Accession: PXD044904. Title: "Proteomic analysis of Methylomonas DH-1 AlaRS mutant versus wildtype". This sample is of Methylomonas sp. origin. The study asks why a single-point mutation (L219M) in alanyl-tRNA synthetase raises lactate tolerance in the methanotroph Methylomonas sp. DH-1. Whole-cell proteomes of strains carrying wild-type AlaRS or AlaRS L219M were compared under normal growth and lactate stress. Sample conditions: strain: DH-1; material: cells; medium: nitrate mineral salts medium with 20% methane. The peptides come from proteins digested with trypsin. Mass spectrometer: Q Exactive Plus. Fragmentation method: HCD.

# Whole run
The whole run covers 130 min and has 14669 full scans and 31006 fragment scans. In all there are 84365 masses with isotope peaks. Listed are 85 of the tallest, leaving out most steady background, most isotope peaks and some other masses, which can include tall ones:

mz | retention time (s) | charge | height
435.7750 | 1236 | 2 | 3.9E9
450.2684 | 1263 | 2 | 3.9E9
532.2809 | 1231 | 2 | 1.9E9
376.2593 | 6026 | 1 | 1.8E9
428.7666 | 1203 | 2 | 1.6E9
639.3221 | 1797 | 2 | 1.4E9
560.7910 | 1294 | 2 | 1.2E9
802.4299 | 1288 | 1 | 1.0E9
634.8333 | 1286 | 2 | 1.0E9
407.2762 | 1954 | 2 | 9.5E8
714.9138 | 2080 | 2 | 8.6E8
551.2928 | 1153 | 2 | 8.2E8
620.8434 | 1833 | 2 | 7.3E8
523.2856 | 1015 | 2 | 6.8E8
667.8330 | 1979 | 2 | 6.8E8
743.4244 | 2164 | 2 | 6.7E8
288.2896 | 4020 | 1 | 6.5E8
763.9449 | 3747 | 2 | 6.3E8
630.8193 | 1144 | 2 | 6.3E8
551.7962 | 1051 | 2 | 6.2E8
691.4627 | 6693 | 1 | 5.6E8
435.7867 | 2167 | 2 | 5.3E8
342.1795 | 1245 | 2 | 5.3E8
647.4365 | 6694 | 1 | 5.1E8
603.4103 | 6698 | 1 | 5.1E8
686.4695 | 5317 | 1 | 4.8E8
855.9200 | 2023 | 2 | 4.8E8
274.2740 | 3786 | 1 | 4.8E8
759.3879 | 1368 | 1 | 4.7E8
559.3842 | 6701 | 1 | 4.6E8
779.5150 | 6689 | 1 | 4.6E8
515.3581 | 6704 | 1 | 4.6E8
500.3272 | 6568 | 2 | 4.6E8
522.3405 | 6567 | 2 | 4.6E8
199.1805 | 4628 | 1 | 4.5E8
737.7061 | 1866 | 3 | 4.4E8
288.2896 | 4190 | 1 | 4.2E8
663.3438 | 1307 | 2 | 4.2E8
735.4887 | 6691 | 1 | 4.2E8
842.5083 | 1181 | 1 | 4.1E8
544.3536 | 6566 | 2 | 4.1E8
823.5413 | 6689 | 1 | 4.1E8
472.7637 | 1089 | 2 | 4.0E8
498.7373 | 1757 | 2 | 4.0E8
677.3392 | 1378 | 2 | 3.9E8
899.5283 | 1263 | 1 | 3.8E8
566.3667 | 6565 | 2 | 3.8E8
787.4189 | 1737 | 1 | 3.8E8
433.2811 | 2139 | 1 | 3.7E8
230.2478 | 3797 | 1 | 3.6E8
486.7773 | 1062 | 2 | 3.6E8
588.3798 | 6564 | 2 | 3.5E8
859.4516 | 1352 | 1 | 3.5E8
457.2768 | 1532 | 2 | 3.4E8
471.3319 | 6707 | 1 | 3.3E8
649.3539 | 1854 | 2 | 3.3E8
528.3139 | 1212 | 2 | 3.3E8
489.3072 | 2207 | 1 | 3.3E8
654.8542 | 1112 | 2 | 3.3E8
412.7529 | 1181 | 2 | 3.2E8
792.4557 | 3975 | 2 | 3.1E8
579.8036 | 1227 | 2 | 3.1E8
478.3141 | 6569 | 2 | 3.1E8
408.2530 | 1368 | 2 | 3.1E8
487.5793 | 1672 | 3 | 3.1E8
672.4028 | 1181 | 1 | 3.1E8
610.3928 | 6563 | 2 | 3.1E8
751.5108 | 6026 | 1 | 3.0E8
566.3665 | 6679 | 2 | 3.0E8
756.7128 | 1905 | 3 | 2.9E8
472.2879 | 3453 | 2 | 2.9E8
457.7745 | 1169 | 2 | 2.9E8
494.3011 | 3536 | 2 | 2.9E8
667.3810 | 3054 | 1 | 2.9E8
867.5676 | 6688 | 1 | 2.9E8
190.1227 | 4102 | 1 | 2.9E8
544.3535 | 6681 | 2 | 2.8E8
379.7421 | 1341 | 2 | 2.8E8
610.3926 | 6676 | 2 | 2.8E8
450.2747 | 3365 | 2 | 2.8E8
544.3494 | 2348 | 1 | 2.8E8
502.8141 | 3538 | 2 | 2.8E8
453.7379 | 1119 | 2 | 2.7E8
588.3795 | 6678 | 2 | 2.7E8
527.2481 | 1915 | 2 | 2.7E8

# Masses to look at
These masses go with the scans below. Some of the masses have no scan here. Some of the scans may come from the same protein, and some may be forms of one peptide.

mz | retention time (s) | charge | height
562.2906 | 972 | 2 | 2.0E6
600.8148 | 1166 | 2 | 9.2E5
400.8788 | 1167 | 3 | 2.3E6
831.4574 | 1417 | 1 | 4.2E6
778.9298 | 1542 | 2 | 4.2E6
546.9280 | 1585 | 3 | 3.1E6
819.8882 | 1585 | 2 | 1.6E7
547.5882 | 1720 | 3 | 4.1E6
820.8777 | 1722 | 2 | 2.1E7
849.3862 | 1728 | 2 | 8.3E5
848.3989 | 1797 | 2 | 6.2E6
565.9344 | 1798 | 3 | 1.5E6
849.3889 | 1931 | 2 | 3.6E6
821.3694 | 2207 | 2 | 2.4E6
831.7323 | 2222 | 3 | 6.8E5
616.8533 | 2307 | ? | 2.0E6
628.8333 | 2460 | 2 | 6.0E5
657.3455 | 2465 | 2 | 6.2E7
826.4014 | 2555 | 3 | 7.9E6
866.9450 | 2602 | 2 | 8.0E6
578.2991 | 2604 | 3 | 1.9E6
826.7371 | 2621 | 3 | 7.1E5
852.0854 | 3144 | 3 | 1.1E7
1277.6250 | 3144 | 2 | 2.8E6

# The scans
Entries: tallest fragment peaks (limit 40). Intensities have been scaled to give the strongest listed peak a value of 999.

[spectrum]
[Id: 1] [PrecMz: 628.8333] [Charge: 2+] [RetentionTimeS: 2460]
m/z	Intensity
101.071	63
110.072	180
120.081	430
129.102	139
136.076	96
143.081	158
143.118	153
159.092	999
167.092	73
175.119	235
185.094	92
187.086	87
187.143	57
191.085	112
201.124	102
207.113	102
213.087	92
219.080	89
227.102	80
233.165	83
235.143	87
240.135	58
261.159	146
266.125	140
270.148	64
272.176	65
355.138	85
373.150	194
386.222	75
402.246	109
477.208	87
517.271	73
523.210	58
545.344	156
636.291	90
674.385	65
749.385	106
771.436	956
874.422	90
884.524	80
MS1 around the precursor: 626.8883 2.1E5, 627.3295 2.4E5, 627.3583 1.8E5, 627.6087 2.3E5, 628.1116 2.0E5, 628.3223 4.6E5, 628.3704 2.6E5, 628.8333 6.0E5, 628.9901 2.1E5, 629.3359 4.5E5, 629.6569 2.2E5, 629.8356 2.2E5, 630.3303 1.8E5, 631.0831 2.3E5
Peak labels:
159.092	W immonium
771.436	y7
175.119	y1
373.150	b3
545.344	y5
201.124	internal-LS
355.138	b3-H2O
227.102	internal-PE
884.524	y8
386.222	y7^2+
674.385	y6
Likeliest peptide: ADWLPELGLSR
Match confidence: 80%

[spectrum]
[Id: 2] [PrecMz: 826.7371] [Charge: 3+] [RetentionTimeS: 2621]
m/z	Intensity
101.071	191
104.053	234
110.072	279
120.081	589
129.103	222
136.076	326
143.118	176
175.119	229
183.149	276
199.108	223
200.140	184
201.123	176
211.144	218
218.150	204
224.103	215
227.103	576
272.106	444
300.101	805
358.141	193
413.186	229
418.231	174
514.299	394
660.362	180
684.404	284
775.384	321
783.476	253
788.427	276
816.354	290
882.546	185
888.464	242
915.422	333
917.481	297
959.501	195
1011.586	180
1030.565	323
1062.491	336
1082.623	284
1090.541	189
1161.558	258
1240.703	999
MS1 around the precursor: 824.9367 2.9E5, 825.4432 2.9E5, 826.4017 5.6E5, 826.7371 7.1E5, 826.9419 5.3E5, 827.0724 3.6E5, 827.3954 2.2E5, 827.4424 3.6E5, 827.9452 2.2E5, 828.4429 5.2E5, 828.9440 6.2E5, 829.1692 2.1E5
Peak labels:
120.081	F immonium
1062.491	b9
915.422	b8
136.076	Y immonium
775.384	y7
816.354	b7
110.072	H immonium
1161.558	b10
888.464	y8
104.053	M immonium
129.103	y1-H2O
218.150	y2
959.501	y9
358.141	internal-PEM
1090.541	y10
200.140	y2-H2O
660.362	y6
201.123	y2-NH3
418.231	y4
Likeliest peptide: ESYEVHAVFVPEMAIDLEAEAK via the M+1 peak
Match confidence: 99%

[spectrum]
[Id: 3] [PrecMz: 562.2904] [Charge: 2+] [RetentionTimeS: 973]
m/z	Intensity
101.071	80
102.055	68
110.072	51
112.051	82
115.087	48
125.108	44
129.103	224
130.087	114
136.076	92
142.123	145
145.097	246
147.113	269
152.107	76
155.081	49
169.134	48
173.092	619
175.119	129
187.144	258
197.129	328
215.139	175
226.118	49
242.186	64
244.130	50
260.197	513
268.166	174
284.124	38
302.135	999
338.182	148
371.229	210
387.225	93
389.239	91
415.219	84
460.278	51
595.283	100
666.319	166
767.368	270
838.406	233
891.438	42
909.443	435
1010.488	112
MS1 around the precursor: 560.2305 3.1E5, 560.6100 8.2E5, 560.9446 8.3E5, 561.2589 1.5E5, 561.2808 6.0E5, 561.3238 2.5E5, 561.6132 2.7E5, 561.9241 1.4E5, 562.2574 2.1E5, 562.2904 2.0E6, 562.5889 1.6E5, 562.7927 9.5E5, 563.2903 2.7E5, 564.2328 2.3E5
Peak labels:
909.443	y8
197.129	b2-H2O
767.368	y6
187.144	a2
838.406	y7
215.139	b2
268.166	b3-H2O
666.319	y5
338.182	y2
175.119	y1
1010.488	y9
595.283	y4
136.076	Y immonium
101.071	Q immonium
102.055	E immonium
244.130	internal-TAA
226.118	internal-TAA-H2O
891.438	y8-H2O
Likeliest peptide: LTAATAQEYR
Match confidence: 99%

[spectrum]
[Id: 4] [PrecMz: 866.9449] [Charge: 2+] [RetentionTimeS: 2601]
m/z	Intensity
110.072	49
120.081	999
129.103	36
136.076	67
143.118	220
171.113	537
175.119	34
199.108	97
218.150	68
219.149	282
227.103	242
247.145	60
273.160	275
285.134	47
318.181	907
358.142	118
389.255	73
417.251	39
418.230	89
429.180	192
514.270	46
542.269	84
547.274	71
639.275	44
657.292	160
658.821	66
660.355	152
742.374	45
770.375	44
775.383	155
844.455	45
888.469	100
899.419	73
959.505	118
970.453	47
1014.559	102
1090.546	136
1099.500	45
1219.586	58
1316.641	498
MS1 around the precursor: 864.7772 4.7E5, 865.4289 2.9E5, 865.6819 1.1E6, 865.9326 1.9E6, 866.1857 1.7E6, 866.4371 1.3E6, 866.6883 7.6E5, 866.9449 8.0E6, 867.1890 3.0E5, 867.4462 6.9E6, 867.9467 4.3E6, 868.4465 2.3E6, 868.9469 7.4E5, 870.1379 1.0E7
Peak labels:
120.081	F immonium
318.181	b3
171.113	b2
1316.641	y12
219.149	internal-VF-CO
227.103	internal-PE
143.118	a2
429.180	internal-PEMA
657.292	internal-PEMAID
775.383	y7
660.355	y6
1090.546	y10
959.505	y9
358.142	internal-PEM
888.469	y8
199.108	internal-PE-CO
418.230	y4
389.255	a4
547.274	y5
218.150	y2
658.821	y12^2+
247.145	internal-VF
1219.586	y11
417.251	b4
129.103	y1-H2O
Likeliest peptide: AVFVPEMAIDLEAEAK
Match confidence: 99%

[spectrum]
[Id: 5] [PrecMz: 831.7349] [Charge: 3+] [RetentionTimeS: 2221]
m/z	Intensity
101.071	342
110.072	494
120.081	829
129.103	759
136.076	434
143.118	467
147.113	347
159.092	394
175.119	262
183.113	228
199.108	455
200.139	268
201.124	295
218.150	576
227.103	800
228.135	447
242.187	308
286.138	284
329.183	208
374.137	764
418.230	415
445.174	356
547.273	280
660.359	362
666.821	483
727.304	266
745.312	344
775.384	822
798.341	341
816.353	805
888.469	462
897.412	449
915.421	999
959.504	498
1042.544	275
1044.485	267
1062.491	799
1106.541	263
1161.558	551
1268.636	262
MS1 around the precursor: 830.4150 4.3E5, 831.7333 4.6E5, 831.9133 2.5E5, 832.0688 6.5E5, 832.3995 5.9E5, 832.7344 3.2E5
Against scan 4, this peptide measures about 760.31 Da heavier. Shared peaks include that scan's y2, y4, y5, y6, y7, y8 and y9.
Peak labels:
915.421	b8
120.081	F immonium
775.384	y7
816.353	b7
227.103	internal-PE
1062.491	b9
374.137	internal-PEM[Oxidation]
129.103	y1-H2O
218.150	y2
1161.558	b10
959.504	y9
110.072	H immonium
666.821	y12^2+
888.469	y8
199.108	internal-PE-CO
897.412	b8-H2O
136.076	Y immonium
418.230	y4
660.359	y6
445.174	internal-PEM[Oxidation]A
147.113	y1
745.312	b6
798.341	b7-H2O
201.124	y2-NH3
547.273	y5
1042.544	y10-CH4SO
200.139	y2-H2O
1044.485	b9-H2O
727.304	b6-H2O
1106.541	y10
1268.636	y12-CH4SO
329.183	y3-H2O
Likeliest peptide: ESYEVHAVFVPEM[Oxidation]AIDLEAEAK
Match confidence: 99%

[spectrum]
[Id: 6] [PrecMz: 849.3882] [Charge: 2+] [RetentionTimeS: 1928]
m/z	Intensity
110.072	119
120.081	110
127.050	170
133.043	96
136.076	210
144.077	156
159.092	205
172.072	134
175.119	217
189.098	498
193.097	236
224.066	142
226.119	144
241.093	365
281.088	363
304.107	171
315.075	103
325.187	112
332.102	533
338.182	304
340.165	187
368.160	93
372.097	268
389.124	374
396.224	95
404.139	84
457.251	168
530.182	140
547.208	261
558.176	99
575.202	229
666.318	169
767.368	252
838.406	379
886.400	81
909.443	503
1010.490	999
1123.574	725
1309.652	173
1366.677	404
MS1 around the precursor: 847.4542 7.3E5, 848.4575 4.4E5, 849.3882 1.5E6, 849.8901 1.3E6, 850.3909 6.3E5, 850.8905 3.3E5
Against scan 3, the neutral mass is about 574.20 Da heavier. Recurring here: scan 3's y1, y2, y5, y6, y7, y8 and y9.
Peak labels:
1010.490	y9
1123.574	y10
332.102	b2
909.443	y8
1366.677	y12
838.406	y7
389.124	b3
338.182	y2
372.097	b3-NH3
547.208	a4
767.368	y6
575.202	b4
175.119	y1
136.076	Y immonium
159.092	W immonium
1309.652	y11
304.107	a2
666.318	y5
144.077	a1
172.072	b1
315.075	b2-NH3
558.176	b4-NH3
133.043	C(cam) immonium
404.139	internal-C[Carbamidomethyl]GW
Likeliest peptide: [Carbamidomethyl]-NC[Carbamidomethyl]GWLTAATAQEYR
Match confidence: 80%

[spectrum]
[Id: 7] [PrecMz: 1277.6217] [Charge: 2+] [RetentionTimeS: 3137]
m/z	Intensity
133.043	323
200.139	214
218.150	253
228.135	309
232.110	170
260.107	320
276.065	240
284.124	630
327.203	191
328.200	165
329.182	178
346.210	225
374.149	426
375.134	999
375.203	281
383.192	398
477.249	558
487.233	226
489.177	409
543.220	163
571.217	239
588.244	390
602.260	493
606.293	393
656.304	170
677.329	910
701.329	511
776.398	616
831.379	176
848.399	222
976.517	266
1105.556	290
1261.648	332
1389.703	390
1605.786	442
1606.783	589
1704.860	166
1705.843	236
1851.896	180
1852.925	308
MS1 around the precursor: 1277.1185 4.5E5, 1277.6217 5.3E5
Peak labels:
375.134	b3
677.329	y6
776.398	y7
1606.783	y16 isotope
477.249	y4
701.329	b6
1605.786	y16
374.149	internal-C[Carbamidomethyl]VN
489.177	internal-DC[Carbamidomethyl]VN
606.293	y5
588.244	b5
1389.703	y14
1261.648	y12
133.043	C(cam) immonium
260.107	internal-C[Carbamidomethyl]V
228.135	internal-NI
1105.556	y10
375.203	internal-NIF
976.517	y9
218.150	y2
276.065	internal-DC[Carbamidomethyl]
571.217	b5-NH3
487.233	internal-C[Carbamidomethyl]VNI
346.210	y3
848.399	b7
200.139	y2-H2O
327.203	internal-VNI
329.182	y3-NH3
831.379	b7-NH3
232.110	internal-C[Carbamidomethyl]V-CO
1704.860	y17
328.200	y3-H2O
Likeliest peptide: VDC[Carbamidomethyl]VNIFVSEGAGVESIVAEMQAK via the M+2 peak
Match confidence: 98%

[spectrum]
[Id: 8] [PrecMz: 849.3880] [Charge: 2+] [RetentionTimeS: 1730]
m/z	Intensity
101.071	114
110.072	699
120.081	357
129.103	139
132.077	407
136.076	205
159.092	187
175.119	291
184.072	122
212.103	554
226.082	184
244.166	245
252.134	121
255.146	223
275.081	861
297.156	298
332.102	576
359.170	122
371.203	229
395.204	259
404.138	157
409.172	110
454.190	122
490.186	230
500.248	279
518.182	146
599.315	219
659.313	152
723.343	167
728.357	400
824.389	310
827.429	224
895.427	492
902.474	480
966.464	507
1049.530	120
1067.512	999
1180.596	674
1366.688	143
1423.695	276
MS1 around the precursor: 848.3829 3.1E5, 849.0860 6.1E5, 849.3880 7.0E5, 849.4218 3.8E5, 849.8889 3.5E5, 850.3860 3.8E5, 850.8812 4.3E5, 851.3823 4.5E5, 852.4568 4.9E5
Peak labels:
1067.512	y9
275.081	b2
1180.596	y10
332.102	b3
966.464	y8
895.427	y7
824.389	y6
175.119	y1
1423.695	y12
490.186	a4
136.076	Y immonium
159.092	W immonium
723.343	y5
404.138	internal-C[Carbamidomethyl]GW
518.182	b4
101.071	Q immonium
Likeliest peptide: NC[Carbamidomethyl]GWLTAATAQE[Carbamidomethyl]YR
Match confidence: 45%

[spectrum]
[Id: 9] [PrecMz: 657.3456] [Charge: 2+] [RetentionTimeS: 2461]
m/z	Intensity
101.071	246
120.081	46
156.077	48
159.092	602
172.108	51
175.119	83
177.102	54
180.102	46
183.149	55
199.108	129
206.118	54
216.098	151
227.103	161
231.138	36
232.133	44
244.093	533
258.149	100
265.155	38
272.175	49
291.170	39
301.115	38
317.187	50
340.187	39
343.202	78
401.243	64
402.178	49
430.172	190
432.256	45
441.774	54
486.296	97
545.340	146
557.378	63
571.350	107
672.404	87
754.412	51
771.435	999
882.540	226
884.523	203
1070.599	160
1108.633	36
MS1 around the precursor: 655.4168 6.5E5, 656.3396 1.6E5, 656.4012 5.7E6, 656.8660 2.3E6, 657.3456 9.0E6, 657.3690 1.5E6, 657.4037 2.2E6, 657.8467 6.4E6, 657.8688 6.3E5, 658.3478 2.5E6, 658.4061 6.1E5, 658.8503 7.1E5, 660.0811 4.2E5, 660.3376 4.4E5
Peak labels:
771.435	y7
159.092	W immonium
244.093	b2
101.071	a1
884.523	y8
430.172	b3
227.103	internal-PE
1070.599	y9
216.098	a2
545.340	y5
199.108	internal-PE-CO
175.119	y1
754.412	y7-NH3
402.178	a3
432.256	y4
340.187	internal-LPE
Likeliest peptide: [Carbamidomethyl]-ADWLPELGLSR
Match confidence: 70%

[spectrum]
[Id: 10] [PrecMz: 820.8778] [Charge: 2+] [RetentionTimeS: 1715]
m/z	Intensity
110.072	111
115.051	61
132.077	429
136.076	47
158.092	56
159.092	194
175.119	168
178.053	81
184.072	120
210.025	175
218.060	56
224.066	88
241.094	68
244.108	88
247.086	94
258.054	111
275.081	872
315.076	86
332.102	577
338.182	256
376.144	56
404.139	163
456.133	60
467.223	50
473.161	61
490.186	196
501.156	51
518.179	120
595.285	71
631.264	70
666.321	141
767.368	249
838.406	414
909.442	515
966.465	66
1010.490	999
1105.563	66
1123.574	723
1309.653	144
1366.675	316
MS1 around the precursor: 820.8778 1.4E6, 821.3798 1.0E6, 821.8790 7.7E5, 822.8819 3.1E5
Against scan 3, the neutral mass is about 517.17 Da heavier. Shared peaks include scan 3's y1, y2, y4, y5, y6, y7, y8 and y9.
Peak labels:
1010.490	y9
275.081	b2
1123.574	y10
332.102	b3
909.442	y8
838.406	y7
1366.675	y12
338.182	y2
767.368	y6
490.186	a4
159.092	W immonium
175.119	y1
404.139	internal-C[Carbamidomethyl]GW
1309.653	y11
666.321	y5
518.179	b4
258.054	b2-NH3
247.086	a2
244.108	internal-GW
315.076	b3-NH3
595.285	y4
631.264	b5
1105.563	y10-H2O
158.092	y1-NH3
218.060	internal-C[Carbamidomethyl]G
501.156	b4-NH3
467.223	y3
136.076	Y immonium
Likeliest peptide: NC[Carbamidomethyl]GWLTAATAQEYR
Match confidence: 99%

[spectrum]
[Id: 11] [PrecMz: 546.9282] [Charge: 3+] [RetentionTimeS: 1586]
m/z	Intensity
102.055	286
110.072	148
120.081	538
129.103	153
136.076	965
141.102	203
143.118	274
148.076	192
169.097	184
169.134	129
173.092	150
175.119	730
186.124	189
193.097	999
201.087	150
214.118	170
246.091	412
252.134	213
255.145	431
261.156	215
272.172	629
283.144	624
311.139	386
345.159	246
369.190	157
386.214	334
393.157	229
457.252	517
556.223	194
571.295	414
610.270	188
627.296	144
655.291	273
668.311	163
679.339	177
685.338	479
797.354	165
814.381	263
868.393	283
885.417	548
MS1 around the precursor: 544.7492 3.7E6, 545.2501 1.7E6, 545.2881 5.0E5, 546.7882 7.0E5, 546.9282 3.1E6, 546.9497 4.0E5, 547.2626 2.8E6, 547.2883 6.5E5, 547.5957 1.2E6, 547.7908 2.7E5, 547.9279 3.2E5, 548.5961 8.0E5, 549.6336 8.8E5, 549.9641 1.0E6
Peak labels:
136.076	Y immonium
175.119	y1
272.172	y2
283.144	a2
885.417	y8
120.081	F immonium
457.252	y4
685.338	y6
255.145	y2-NH3
571.295	y5
246.091	internal-MN
311.139	b2
386.214	y3
102.055	E immonium
868.393	y8-NH3
655.291	b5
814.381	y7
345.159	internal-MNV
393.157	internal-FMN
556.223	b4
186.124	internal-NV-CO
214.118	internal-NV
797.354	y7-NH3
668.311	y6-NH3
369.190	y3-NH3
173.092	internal-AE-CO
201.087	internal-AE
627.296	a5
Likeliest peptide: YFMNVVAENNANPR
Match confidence: 99%

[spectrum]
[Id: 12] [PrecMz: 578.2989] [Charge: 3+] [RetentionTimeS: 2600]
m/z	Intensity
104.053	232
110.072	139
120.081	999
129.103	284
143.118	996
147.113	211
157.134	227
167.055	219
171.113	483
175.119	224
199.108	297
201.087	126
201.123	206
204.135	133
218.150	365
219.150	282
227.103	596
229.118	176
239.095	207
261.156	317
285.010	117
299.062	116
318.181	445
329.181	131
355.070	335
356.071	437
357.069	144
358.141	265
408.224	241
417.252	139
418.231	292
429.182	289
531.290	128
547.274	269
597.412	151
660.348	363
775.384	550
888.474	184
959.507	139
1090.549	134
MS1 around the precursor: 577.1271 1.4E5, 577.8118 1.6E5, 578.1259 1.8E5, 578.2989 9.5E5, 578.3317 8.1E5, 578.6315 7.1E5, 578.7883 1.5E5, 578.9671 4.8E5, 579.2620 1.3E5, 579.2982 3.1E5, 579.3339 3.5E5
The same neutral mass as scan 4, in a different charge state and at about the same time. Recurring here: scan 4's b4, y2, y4, y5, y7, y8, y9 and y10.
Peak labels:
120.081	F immonium
143.118	a2
227.103	internal-PE
775.384	y7
171.113	b2
318.181	b3
218.150	y2
199.108	internal-PE-CO
418.231	y4
429.182	internal-PEMA
129.103	y1-H2O
547.274	y5
104.053	M immonium
147.113	y1
201.123	y2-NH3
888.474	y8
229.118	internal-ID
417.252	b4
959.507	y9
1090.549	y10
329.181	y3-H2O
201.087	internal-EA
Likeliest peptide: AVFVPEMAIDLEAEAK
Match confidence: 99%

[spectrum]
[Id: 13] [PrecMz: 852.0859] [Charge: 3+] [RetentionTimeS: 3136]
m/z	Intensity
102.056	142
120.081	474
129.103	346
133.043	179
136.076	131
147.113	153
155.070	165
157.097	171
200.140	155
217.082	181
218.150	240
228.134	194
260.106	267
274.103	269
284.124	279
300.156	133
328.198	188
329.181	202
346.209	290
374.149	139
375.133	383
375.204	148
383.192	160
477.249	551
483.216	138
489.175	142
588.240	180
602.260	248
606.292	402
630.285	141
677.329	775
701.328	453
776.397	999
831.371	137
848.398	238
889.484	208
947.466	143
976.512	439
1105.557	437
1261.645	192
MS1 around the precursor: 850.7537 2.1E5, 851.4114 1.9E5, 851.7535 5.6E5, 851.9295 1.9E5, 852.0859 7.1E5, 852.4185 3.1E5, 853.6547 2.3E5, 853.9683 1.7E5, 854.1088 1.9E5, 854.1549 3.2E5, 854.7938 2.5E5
Peak labels:
776.397	y7
677.329	y6
477.249	y4
120.081	F immonium
701.328	b6
976.512	y9
1105.557	y10
606.292	y5
375.133	b3
129.103	y1-H2O
346.209	y3
274.103	internal-SEG
260.106	internal-C[Carbamidomethyl]V
218.150	y2
848.398	b7
889.484	y8
329.181	y3-NH3
228.134	internal-NI
1261.645	y12
328.198	y3-H2O
217.082	internal-SE
588.240	b5
133.043	C(cam) immonium
157.097	internal-GV
200.140	y2-H2O
147.113	y1
375.204	internal-NIF
947.466	b8
102.056	E immonium
489.175	internal-DC[Carbamidomethyl]VN
374.149	internal-C[Carbamidomethyl]VN
831.371	b7-NH3
300.156	internal-VAE
Likeliest peptide: VDC[Carbamidomethyl]VNIFVSEGAGVESIVAEMQAK via the M+2 peak
Match confidence: 99%

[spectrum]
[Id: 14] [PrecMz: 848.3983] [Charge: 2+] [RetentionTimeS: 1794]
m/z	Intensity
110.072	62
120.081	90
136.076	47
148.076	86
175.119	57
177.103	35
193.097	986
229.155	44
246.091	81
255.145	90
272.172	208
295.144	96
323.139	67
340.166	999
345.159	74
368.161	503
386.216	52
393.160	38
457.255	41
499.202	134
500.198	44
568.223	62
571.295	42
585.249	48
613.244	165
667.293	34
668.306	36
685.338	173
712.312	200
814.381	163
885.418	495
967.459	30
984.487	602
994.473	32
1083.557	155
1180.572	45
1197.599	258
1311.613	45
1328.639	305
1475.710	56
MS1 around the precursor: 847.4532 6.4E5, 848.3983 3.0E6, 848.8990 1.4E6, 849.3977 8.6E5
Against scan 11, this peptide measures about 57.02 Da heavier. The peaks in common include that scan's y1, y2, y3, y4, y5, y6, y7 and y8. Moved by the same mass: scan 11's b2 to 368.161, b4 to 613.244, b5 to 712.312.
Peak labels:
340.166	a2
193.097	a1
984.487	y9
368.161	b2
885.418	y8
1328.639	y12
1197.599	y11
272.172	y2
712.312	b5
685.338	y6
613.244	b4
814.381	y7
1083.557	y10
499.202	b3
120.081	F immonium
255.145	y2-NH3
246.091	internal-MN
345.159	internal-MNV
175.119	y1
1475.710	y13
386.216	y3
585.249	a4
136.076	Y immonium
1180.572	y11-NH3
1311.613	y12-NH3
571.295	y5
457.255	y4
393.160	internal-FMN
668.306	y6-NH3
967.459	y9-NH3
Likeliest peptide: [Carbamidomethyl]-YFMNVVAENNANPR
Match confidence: 90%

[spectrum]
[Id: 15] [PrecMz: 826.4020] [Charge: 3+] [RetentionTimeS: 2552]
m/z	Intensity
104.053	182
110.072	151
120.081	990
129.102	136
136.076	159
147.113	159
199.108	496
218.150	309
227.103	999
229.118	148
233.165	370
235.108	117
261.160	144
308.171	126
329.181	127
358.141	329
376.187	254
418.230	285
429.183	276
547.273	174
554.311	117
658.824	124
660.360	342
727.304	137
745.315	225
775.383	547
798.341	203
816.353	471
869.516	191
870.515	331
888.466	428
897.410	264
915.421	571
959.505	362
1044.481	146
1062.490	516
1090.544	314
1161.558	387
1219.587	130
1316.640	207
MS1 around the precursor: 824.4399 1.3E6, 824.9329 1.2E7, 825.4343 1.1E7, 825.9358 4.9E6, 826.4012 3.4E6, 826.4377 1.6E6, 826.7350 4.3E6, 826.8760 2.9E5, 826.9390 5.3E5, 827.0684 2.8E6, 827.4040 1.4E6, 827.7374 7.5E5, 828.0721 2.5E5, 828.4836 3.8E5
Against scan 5, this peptide measures about 16.00 Da lighter. Shared peaks include that scan's y1, y2, y4, y5, y6, y7, y8 and y9. Shifted by that mass, divided by the ion's charge: scan 5's y10 to 1090.544, y12^2+ to 658.824.
Peak labels:
227.103	internal-PE
120.081	F immonium
915.421	b8
775.383	y7
1062.490	b9
199.108	internal-PE-CO
816.353	b7
888.466	y8
1161.558	b10
959.505	y9
660.360	y6
358.141	internal-PEM
1090.544	y10
218.150	y2
418.230	y4
429.183	internal-PEMA
897.410	b8-H2O
745.315	b6
1316.640	y12
798.341	b7-H2O
104.053	M immonium
547.273	y5
136.076	Y immonium
147.113	y1
110.072	H immonium
229.118	internal-EV
1044.481	b9-H2O
727.304	b6-H2O
129.102	y1-H2O
1219.587	y11
329.181	y3-H2O
308.171	internal-VHA
658.824	y12^2+
Likeliest peptide: ESYEVHAVFVPEMAIDLEAEAK
Match confidence: 99%

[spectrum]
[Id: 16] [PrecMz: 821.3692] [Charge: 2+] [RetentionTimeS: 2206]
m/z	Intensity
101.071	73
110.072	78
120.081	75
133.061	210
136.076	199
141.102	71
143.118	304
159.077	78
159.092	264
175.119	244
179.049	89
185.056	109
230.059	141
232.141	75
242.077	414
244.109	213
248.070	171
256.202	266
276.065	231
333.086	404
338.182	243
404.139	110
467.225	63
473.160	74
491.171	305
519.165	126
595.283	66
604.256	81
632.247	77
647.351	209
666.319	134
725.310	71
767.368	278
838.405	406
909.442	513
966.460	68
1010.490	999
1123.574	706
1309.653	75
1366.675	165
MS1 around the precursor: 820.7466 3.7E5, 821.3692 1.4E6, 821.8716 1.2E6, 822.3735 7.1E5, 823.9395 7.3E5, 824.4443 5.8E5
Relative to scan 10, this peptide measures about 0.98 Da heavier. The peaks in common include that scan's y5, y6, y7, y8, y9, y10, y11 and y12. Shifted by that mass: that scan's b2 to 276.065, b3 to 333.086, b4 to 519.165, b5 to 632.247.
Peak labels:
1010.490	y9
1123.574	y10
909.442	y8
838.405	y7
333.086	b3
491.171	a4
767.368	y6
159.092	W immonium
175.119	y1
338.182	y2
276.065	b2
244.109	internal-GW
136.076	Y immonium
248.070	a2
1366.675	y12
666.319	y5
519.165	b4
404.139	internal-C[Carbamidomethyl]GW
604.256	a5
632.247	b5
1309.653	y11
101.071	Q immonium
595.283	y4
467.225	y3
Likeliest peptide: N[Deamidated]C[Carbamidomethyl]GWLTAATAQEYR
Match confidence: 99%

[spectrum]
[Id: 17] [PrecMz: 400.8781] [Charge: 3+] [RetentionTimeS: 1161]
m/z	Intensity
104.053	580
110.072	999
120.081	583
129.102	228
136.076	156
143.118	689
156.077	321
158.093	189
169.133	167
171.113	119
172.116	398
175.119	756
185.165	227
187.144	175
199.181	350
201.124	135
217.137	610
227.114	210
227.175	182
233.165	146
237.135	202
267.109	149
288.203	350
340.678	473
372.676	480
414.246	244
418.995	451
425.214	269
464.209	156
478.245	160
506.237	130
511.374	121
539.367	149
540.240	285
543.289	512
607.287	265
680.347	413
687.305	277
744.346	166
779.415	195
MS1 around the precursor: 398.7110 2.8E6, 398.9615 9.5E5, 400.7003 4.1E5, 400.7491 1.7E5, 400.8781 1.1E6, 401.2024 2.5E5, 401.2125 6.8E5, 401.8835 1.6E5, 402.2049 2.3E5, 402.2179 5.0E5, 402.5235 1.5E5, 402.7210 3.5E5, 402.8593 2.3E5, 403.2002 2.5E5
Peak labels:
110.072	H immonium
175.119	y1
217.137	a2
104.053	M immonium
543.289	y5-CH4SO
372.676	y6^2+
340.678	y6-CH4SO^2+
680.347	y6-CH4SO
607.287	y5
414.246	y4-CH4SO
779.415	y7-CH4SO
158.093	y1-NH3
744.346	y6
478.245	y4
Likeliest peptide: MLIVHEVM[Oxidation]GR
Match confidence: 90%

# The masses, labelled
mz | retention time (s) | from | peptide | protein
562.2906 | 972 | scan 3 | LTAATAQEYR | pfp
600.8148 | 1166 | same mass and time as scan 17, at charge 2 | MLIVHEVM[Oxidation]GR | pfp
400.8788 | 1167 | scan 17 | MLIVHEVM[Oxidation]GR | pfp
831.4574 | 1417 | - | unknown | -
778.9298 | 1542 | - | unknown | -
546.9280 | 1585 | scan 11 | YFMNVVAENNANPR | pfp
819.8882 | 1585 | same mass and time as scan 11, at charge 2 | YFMNVVAENNANPR | pfp
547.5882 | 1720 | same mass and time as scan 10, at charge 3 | NC[Carbamidomethyl]GWLTAATAQEYR | pfp
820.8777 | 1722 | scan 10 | NC[Carbamidomethyl]GWLTAATAQEYR | pfp
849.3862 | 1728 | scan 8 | NC[Carbamidomethyl]GWLTAATAQE[Carbamidomethyl]YR (only a guess) | pfp, if the peptide is right
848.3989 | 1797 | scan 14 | [Carbamidomethyl]-YFMNVVAENNANPR | pfp
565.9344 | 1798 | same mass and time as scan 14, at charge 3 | [Carbamidomethyl]-YFMNVVAENNANPR | pfp
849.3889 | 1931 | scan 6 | [Carbamidomethyl]-NC[Carbamidomethyl]GWLTAATAQEYR (uncertain) | pfp, if the peptide is right
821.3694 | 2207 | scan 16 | N[Deamidated]C[Carbamidomethyl]GWLTAATAQEYR | pfp
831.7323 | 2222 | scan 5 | ESYEVHAVFVPEM[Oxidation]AIDLEAEAK | pfp
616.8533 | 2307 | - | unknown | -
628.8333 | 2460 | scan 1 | ADWLPELGLSR (uncertain) | pfp, if the peptide is right
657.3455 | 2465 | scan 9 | [Carbamidomethyl]-ADWLPELGLSR (uncertain) | pfp, if the peptide is right
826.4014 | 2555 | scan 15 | ESYEVHAVFVPEMAIDLEAEAK | pfp
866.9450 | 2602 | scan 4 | AVFVPEMAIDLEAEAK | pfp
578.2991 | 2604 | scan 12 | AVFVPEMAIDLEAEAK | pfp
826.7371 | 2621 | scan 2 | ESYEVHAVFVPEMAIDLEAEAK via the M+1 peak | pfp
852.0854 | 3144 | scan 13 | VDC[Carbamidomethyl]VNIFVSEGAGVESIVAEMQAK via the M+2 peak | pfp
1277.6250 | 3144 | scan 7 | VDC[Carbamidomethyl]VNIFVSEGAGVESIVAEMQAK via the M+2 peak | pfp

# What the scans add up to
- Scans 2, 3, 4, 5, 7, 10, 11, 12, 13, 14, 15, 16 and 17: 7 peptides of Pyrophosphate--fructose 6-phosphate 1-phosphotransferase (pfp, A0A177MYZ0, Methylomonas koyamae). These scans cover residues 175-212, 229-250 and 259-282 of its 409 residues. Scans 1, 6, 8 and 9 may belong here too.